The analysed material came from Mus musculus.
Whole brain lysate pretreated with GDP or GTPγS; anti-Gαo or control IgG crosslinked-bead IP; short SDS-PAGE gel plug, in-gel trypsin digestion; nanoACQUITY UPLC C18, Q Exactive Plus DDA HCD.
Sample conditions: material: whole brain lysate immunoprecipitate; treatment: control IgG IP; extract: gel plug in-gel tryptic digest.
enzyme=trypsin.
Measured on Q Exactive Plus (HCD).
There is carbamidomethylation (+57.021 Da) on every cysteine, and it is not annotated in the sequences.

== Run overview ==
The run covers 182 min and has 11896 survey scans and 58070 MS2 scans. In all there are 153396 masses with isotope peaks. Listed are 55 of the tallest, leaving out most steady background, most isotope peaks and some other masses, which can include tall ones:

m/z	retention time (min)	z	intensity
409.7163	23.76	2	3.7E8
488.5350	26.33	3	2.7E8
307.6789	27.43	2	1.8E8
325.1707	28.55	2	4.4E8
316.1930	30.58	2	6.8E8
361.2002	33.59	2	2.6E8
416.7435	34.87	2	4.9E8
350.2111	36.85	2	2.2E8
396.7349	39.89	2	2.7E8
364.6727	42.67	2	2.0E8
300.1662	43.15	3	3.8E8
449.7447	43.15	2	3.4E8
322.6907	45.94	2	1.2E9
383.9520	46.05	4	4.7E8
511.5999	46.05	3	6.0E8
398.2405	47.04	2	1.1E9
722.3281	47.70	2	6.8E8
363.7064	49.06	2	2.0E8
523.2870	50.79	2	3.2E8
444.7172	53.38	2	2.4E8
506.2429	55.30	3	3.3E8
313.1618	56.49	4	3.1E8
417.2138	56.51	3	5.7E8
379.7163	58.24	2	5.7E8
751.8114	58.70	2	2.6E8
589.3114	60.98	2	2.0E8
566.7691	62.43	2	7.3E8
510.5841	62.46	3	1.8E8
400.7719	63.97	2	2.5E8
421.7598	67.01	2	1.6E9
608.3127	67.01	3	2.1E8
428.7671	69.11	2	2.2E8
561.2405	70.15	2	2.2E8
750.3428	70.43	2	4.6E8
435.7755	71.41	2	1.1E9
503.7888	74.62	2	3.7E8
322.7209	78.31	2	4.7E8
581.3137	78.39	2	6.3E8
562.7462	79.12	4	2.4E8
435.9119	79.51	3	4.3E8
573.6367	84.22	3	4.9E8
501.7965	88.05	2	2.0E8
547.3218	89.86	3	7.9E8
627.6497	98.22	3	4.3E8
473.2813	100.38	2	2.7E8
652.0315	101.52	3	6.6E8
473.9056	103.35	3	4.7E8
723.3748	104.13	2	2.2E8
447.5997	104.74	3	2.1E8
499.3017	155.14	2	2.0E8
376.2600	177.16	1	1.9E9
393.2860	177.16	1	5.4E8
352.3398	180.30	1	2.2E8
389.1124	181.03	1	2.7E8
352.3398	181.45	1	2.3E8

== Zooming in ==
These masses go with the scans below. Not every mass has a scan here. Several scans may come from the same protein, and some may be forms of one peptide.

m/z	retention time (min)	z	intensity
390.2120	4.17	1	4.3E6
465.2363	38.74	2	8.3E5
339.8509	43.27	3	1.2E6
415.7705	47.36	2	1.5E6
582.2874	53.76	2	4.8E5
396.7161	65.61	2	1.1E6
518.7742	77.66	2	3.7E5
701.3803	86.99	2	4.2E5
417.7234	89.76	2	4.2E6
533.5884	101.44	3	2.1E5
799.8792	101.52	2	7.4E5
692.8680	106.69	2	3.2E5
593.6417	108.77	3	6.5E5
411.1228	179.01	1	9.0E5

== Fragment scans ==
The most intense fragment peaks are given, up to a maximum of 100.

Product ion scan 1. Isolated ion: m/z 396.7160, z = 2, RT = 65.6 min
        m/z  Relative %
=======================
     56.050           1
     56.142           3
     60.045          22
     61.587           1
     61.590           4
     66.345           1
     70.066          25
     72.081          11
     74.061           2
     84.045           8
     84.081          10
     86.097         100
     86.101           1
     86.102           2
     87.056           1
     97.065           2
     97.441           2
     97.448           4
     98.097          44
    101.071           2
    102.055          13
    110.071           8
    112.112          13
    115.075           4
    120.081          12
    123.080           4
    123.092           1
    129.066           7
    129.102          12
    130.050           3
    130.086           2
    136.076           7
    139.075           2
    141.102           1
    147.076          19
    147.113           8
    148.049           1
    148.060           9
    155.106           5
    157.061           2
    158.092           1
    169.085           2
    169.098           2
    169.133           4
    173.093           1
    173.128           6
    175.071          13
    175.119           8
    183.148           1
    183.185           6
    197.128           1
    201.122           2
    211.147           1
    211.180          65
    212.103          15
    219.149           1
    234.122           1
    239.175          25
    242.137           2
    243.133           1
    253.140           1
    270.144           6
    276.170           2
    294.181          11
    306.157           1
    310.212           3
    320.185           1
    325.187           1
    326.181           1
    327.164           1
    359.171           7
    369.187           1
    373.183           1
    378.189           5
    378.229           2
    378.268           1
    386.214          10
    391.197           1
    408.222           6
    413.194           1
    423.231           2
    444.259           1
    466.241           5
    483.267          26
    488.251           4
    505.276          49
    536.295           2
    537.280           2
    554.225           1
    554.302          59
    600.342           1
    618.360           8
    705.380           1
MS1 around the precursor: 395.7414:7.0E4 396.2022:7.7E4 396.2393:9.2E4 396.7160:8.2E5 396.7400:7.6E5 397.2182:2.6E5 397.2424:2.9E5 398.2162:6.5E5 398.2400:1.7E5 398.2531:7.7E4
Matched peaks:
immonium L/I 86.10
y4 505.28
immonium P 70.07
a1 60.05
a2 147.08
b2 175.07
immonium F 120.08
y1-H2O 129.10
y2 294.18
immonium K-NH3 84.08
y5 618.36
y1 147.11
int(PNF) 359.17
b3-H2O 270.14
y3 408.22
y4-NH3 488.25
y1-NH3 130.09
b2-H2O 157.06
y2-H2O 276.17
immonium N 87.06
y3-NH3 391.20
y4++ 253.14
int(LPN) 325.19
Rank 1: SSLPNFK (99%)

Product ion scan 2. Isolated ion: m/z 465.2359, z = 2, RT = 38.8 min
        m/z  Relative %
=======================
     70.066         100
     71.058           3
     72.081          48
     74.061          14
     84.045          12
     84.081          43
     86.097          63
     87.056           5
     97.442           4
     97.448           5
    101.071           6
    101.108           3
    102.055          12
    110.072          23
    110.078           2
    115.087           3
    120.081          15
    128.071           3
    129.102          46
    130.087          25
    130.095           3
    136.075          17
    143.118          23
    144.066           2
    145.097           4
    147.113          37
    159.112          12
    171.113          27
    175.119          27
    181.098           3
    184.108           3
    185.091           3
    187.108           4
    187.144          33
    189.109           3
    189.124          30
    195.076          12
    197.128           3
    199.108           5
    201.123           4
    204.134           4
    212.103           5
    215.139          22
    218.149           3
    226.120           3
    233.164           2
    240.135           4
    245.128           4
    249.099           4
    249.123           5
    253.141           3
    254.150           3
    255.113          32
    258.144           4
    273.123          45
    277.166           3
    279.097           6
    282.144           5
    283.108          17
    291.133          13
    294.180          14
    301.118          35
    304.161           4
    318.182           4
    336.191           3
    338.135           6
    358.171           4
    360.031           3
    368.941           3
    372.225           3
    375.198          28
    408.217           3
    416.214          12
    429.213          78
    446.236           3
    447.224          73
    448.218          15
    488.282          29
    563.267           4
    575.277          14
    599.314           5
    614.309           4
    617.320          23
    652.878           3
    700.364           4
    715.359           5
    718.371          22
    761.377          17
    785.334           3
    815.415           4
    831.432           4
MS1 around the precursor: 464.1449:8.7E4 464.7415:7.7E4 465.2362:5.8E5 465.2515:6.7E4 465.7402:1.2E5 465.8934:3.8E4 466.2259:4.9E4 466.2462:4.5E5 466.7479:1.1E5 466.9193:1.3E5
Matched peaks:
immonium P 70.07
immonium L/I 86.10
y4 488.28
y3 375.20
y1 175.12
y5 617.32
y6 718.37
immonium T 74.06
immonium E 102.06
immonium E-H2O 84.05
b2-NH3 195.08
a1 87.06
y5-H2O 599.31
b2 212.10
y2 304.16
y6-H2O 700.36
y3-NH3 358.17
a2 184.11
y7++ 408.22
Rank 1: NPTELAER (99%)

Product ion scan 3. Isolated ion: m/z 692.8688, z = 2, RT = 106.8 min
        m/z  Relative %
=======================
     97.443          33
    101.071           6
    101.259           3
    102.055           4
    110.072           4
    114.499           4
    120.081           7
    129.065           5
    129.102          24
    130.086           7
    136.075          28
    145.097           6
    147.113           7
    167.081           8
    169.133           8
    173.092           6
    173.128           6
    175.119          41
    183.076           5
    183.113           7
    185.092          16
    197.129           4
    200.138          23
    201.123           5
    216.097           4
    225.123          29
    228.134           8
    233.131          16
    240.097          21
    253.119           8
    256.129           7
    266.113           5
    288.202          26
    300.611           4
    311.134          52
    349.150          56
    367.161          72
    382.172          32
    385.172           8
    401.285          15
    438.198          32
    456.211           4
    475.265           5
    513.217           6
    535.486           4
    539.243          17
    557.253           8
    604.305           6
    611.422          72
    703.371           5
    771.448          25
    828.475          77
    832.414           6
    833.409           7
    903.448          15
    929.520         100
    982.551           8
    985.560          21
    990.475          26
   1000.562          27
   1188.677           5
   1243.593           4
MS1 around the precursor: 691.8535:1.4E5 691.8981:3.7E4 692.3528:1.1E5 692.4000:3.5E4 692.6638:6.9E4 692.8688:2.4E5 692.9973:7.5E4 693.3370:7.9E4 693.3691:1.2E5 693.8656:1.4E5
Matched peaks:
y8 929.52
y7 828.48
y5 611.42
b4-H2O 367.16
y1 175.12
b5-H2O 438.20
y9 1000.56
y2 288.20
y6 771.45
b6-H2O 539.24
y3 401.29
b4 385.17
y9-H2O 982.55
b6 557.25
a3 256.13
int(AT) 173.09
int(AT-CO) 145.10
immonium Q 101.07
b2 183.08
b3-H2O 266.11
b5 456.21
Rank 1: [-17.0265]-QATTATGCPLLIR (99%)

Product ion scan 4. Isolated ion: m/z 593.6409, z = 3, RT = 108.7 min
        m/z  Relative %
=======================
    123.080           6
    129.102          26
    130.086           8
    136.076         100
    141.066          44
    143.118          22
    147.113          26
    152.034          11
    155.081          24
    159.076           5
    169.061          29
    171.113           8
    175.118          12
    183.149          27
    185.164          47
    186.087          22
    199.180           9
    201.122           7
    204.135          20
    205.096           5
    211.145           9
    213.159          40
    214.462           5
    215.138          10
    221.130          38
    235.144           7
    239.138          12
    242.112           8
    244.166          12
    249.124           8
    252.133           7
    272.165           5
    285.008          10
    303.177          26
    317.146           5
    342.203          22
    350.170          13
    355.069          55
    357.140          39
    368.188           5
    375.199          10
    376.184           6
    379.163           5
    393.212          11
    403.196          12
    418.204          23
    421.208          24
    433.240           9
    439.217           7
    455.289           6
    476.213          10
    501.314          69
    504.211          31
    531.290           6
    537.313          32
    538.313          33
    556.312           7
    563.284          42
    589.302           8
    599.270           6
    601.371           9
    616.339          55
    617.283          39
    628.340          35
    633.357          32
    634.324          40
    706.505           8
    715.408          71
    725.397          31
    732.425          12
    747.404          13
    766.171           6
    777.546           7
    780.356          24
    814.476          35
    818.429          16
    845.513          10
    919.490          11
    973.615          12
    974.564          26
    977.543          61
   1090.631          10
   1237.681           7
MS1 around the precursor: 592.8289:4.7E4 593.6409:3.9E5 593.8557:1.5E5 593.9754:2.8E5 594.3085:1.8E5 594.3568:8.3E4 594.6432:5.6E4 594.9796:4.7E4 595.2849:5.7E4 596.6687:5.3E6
Matched peaks:
immonium Y 136.08
y6 715.41
y4 501.31
y8 977.54
y5 616.34
int(PGSD) 357.14
y7 814.48
int(PGSDF) 504.21
b2-NH3 169.06
y1 147.11
y1-H2O 129.10
b2 186.09
y2 244.17
y9 1090.63
y1-NH3 130.09
int(PGS) 242.11
y10 1237.68
int(DFI) 376.18
Rank 1: ANPGSDFIYVVDTRPK (99%)

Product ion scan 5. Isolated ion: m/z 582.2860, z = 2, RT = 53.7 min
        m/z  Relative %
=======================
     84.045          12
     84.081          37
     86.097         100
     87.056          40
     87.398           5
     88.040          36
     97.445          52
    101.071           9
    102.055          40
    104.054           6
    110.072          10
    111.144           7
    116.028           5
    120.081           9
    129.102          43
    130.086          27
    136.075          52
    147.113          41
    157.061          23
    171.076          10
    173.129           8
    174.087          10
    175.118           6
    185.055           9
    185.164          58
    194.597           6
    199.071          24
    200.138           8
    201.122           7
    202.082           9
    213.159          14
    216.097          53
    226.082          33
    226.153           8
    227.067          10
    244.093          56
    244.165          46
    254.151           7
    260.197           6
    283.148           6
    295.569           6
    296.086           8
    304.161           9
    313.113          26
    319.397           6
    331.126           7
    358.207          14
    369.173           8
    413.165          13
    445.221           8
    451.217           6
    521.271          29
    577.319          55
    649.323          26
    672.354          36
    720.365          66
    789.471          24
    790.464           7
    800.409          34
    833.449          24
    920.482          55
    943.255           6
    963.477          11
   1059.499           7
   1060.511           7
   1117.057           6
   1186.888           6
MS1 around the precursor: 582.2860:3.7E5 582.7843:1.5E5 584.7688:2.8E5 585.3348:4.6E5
Matched peaks:
immonium L/I 86.10
y6 720.37
b2 244.09
y8 920.48
a2 216.10
immonium Y 136.08
y2 244.17
y1-H2O 129.10
y1 147.11
a1 87.06
immonium E 102.06
immonium K-NH3 84.08
b2-H2O 226.08
y4 521.27
y1-NH3 130.09
y5 649.32
b3-H2O 313.11
y7 833.45
y3 358.21
immonium E-H2O 84.05
b2-NH3 227.07
immonium Q 101.07
int(SL-CO) 173.13
y2-H2O 226.15
int(SL) 201.12
b3 331.13
Rank 1: NESLAQYNPK (99%)

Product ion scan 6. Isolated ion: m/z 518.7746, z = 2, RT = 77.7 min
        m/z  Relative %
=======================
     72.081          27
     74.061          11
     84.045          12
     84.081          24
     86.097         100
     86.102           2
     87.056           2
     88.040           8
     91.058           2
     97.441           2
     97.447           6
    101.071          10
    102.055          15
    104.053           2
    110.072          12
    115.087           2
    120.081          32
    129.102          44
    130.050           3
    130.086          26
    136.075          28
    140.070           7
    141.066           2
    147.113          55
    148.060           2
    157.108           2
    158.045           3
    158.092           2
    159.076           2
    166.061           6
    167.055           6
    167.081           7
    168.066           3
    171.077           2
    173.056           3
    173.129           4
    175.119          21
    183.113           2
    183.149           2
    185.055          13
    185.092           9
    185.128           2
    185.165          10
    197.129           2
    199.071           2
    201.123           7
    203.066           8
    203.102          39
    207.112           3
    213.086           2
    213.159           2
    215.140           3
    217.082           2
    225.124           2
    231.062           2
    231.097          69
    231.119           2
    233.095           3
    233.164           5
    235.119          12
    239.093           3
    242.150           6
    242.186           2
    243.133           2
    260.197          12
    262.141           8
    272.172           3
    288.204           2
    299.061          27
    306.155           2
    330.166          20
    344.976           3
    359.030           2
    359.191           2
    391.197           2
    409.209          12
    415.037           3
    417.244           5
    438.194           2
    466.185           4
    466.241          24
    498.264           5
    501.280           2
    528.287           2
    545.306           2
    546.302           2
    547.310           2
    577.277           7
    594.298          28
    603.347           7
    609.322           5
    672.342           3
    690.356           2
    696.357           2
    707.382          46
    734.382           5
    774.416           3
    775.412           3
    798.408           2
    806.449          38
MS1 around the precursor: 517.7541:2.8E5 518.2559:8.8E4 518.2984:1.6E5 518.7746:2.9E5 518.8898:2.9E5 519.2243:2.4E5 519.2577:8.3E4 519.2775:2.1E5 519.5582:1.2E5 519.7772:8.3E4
Matched peaks:
immonium L/I 86.10
b2 231.10
y6 707.38
a2 203.10
y7 806.45
immonium F 120.08
y5 594.30
immonium V 72.08
y4 466.24
y1 175.12
b3 330.17
immonium E 102.06
immonium E-H2O 84.05
a1 74.06
immonium Q 101.07
int(VL-CO) 185.17
y5-NH3 577.28
int(LQ) 242.15
int(VL) 213.16
y6-NH3 690.36
b2-H2O 213.09
y1-NH3 158.09
y1-H2O 157.11
Rank 1: TEVLQGFSR (99%)

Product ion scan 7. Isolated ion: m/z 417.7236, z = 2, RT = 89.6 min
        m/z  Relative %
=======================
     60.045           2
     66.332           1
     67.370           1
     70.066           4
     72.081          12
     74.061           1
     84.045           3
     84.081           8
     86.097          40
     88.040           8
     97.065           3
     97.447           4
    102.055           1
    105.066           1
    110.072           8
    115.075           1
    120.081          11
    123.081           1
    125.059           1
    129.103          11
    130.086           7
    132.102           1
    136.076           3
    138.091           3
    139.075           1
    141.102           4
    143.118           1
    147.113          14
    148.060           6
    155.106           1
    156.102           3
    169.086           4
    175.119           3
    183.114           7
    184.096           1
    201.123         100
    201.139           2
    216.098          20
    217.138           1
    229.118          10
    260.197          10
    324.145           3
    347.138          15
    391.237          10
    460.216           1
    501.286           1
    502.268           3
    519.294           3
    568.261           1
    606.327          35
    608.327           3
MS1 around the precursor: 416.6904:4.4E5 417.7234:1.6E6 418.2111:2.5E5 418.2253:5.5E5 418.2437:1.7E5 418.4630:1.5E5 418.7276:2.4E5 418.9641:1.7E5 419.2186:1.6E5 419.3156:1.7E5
Matched peaks:
a2 201.12
immonium L/I 86.10
y5 606.33
int(SQ) 216.10
int(SQM) 347.14
y1 147.11
y1-H2O 129.10
y2 260.20
b2 229.12
y3 391.24
immonium K-NH3 84.08
a1 88.04
y1-NH3 130.09
y4-NH3 502.27
immonium Q-NH3 84.05
y4 519.29
immonium S 60.05
y4-H2O 501.29
Rank 1: DLSQMLK (90%)

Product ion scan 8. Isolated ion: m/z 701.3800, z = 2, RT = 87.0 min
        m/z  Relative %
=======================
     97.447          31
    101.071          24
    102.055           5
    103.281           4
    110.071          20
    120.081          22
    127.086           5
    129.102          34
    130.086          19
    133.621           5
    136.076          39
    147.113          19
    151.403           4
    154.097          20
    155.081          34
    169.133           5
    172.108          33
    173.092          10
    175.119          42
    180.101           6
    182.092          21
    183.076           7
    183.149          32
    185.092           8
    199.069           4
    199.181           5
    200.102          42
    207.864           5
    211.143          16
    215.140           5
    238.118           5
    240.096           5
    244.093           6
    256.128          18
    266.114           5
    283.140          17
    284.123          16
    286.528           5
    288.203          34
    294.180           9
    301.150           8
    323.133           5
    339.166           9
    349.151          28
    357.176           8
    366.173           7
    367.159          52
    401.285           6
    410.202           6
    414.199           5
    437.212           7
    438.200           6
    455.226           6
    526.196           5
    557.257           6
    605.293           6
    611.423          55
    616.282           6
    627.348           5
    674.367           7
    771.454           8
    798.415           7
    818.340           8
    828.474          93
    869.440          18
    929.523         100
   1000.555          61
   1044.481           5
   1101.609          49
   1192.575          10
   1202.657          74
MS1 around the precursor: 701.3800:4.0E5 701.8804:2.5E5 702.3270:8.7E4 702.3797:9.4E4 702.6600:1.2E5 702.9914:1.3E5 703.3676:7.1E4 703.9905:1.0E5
Against scan 3, the neutral mass is about 17.02 Da heavier. Recurring here: that scan's y1, y2, y3, y5, y6, y7, y8 and y9. Moved by the same mass: that scan's b2 to 200.10.
Matched peaks:
y8 929.52
y7 828.47
y11 1202.66
y9 1000.56
y5 611.42
y10 1101.61
y1 175.12
b2 200.10
y2 288.20
int(AT-H2O) 155.08
a2 172.11
int(PL-CO) 183.15
a1 101.07
b2-H2O 182.09
b3-H2O 283.14
int(PL) 211.14
b3-NH3 284.12
int(AT) 173.09
y6 771.45
b3 301.15
b2-NH3 183.08
b5-H2O 455.23
b6-NH3 557.26
y3 401.29
Rank 1: QATTATGCPLLIR (99%)

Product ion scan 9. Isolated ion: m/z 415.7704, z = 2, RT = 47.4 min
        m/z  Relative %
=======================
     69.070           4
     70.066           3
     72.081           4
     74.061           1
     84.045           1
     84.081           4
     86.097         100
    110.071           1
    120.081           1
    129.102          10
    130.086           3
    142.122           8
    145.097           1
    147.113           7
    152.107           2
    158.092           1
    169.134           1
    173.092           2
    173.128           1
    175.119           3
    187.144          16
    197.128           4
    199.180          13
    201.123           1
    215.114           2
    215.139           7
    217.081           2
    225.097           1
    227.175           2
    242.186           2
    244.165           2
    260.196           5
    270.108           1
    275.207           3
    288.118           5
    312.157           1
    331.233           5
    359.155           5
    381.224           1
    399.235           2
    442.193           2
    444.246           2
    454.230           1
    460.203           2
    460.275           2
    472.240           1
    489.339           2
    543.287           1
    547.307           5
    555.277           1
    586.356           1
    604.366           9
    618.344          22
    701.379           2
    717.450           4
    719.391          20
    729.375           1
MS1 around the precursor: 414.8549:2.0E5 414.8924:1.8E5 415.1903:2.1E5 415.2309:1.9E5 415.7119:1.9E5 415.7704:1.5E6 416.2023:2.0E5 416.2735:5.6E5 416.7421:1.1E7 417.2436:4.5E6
Matched peaks:
immonium L/I 86.10
int(TL-CO) 187.14
a2 199.18
y1-H2O 129.10
y5 604.37
int(TL) 215.14
y1 147.11
y6 717.45
immonium K-NH3 84.08
int(TL-H2O) 197.13
y2 275.21
y1-NH3 130.09
int(LK) 242.19
y4 489.34
b2 227.18
int(DT) 217.08
immonium T 74.06
y5-H2O 586.36
Rank 1: LLDTLKK (50%) / ILTDKLK (30%) / something else (20%)
More than one sequence is compatible with the scan.

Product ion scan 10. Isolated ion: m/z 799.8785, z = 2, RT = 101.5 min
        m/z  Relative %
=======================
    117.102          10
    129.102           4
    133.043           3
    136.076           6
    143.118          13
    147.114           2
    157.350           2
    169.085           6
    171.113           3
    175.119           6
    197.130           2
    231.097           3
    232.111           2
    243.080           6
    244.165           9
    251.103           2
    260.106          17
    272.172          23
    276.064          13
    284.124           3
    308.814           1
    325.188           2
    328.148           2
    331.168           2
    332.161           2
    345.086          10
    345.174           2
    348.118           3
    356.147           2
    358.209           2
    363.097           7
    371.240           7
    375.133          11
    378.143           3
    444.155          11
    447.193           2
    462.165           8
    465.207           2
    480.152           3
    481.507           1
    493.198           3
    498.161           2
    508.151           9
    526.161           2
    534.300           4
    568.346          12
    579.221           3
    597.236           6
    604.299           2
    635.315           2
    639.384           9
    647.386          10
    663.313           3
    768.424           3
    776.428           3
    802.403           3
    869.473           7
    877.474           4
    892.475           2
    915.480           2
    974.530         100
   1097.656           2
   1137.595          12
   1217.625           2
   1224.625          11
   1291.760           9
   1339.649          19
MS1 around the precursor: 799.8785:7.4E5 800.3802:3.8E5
Matched peaks:
y8 974.53
y2 272.17
y11 1339.65
b2 260.11
int(CD) 276.06
y9 1137.60
y10 1224.63
b4-H2O 444.16
b3 375.13
int(CDS-H2O) 345.09
y5 647.39
b4 462.17
y3 371.24
int(CDS) 363.10
immonium Y 136.08
y1 175.12
y7 877.47
y4 534.30
immonium C(cam) 133.04
int(TE) 231.10
y6 776.43
y10-NH3++ 604.30
a2 232.11
int(PTE) 328.15
int(CDSY) 526.16
int(SY) 251.10
int(VP) 197.13
Rank 1: VCDSYPTELYVPR (99%)

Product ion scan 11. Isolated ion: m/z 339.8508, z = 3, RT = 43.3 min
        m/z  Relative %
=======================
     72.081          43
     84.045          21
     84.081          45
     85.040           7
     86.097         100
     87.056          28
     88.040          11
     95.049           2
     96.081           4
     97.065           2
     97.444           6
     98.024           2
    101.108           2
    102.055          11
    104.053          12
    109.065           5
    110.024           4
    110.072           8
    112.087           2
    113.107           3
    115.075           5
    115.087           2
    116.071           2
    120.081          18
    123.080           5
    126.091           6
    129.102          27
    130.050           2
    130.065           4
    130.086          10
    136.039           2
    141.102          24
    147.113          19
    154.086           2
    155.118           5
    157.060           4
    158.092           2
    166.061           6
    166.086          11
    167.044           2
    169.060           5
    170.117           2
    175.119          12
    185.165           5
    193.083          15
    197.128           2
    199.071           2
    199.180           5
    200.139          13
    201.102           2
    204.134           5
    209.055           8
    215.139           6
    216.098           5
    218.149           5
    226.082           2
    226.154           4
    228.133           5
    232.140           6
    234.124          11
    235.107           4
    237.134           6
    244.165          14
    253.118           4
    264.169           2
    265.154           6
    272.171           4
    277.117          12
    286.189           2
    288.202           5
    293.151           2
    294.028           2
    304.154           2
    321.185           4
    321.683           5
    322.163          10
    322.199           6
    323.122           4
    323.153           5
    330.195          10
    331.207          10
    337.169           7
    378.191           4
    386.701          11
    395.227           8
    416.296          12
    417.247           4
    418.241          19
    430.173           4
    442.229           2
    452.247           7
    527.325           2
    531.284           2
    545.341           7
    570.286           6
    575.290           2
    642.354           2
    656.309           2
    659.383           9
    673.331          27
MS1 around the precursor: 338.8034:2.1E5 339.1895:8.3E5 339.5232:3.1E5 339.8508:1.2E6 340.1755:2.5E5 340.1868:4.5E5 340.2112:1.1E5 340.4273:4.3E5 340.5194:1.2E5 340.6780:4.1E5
Matched peaks:
immonium L/I 86.10
immonium K-NH3 84.08
immonium V 72.08
immonium N 87.06
immonium E-H2O 84.05
y3-NH3++ 200.14
y3 416.30
y1 175.12
a1 102.06
y5++ 330.20
y5 659.38
y4 545.34
y2 288.20
y5-NH3++ 321.68
y5-NH3 642.35
immonium R-NH3 112.09
y1-NH3 158.09
y4-H2O++ 264.17
y4-H2O 527.33
immonium K 101.11
Rank 1: EEVNEKLR isolated at M+1 (75%) / something else (25%)

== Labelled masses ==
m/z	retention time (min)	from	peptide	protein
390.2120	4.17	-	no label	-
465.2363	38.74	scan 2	NPTELAER	Hectd4
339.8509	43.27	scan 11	EEVNEKLR isolated at M+1 (uncertain)	Pik3r1, if the peptide is right
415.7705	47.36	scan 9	LLDTLKK (uncertain)	Stxbp1, if the peptide is right
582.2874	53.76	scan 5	NESLAQYNPK	Pik3r1
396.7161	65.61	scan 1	SSLPNFK	Snx6
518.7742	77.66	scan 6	TEVLQGFSR	Rap1gap
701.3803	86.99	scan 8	QATTATGCPLLIR	Mtmr7
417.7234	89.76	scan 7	DLSQMLK	Stxbp1 (or a close relative)
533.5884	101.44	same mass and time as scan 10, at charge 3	VCDSYPTELYVPR	Mtmr7
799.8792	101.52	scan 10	VCDSYPTELYVPR	Mtmr7
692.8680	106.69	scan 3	[-17.0265]-QATTATGCPLLIR	Mtmr7
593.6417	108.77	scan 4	ANPGSDFIYVVDTRPK	Mtmr7
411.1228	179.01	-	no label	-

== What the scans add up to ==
- Scans 3, 4, 8 and 10: 3 peptides of Phosphatidylinositol-3-phosphate phosphatase MTMR7 (Mtmr7, Q9Z2C9). These scans cover residues 61-73, 157-169 and 229-244 of its 660 residues.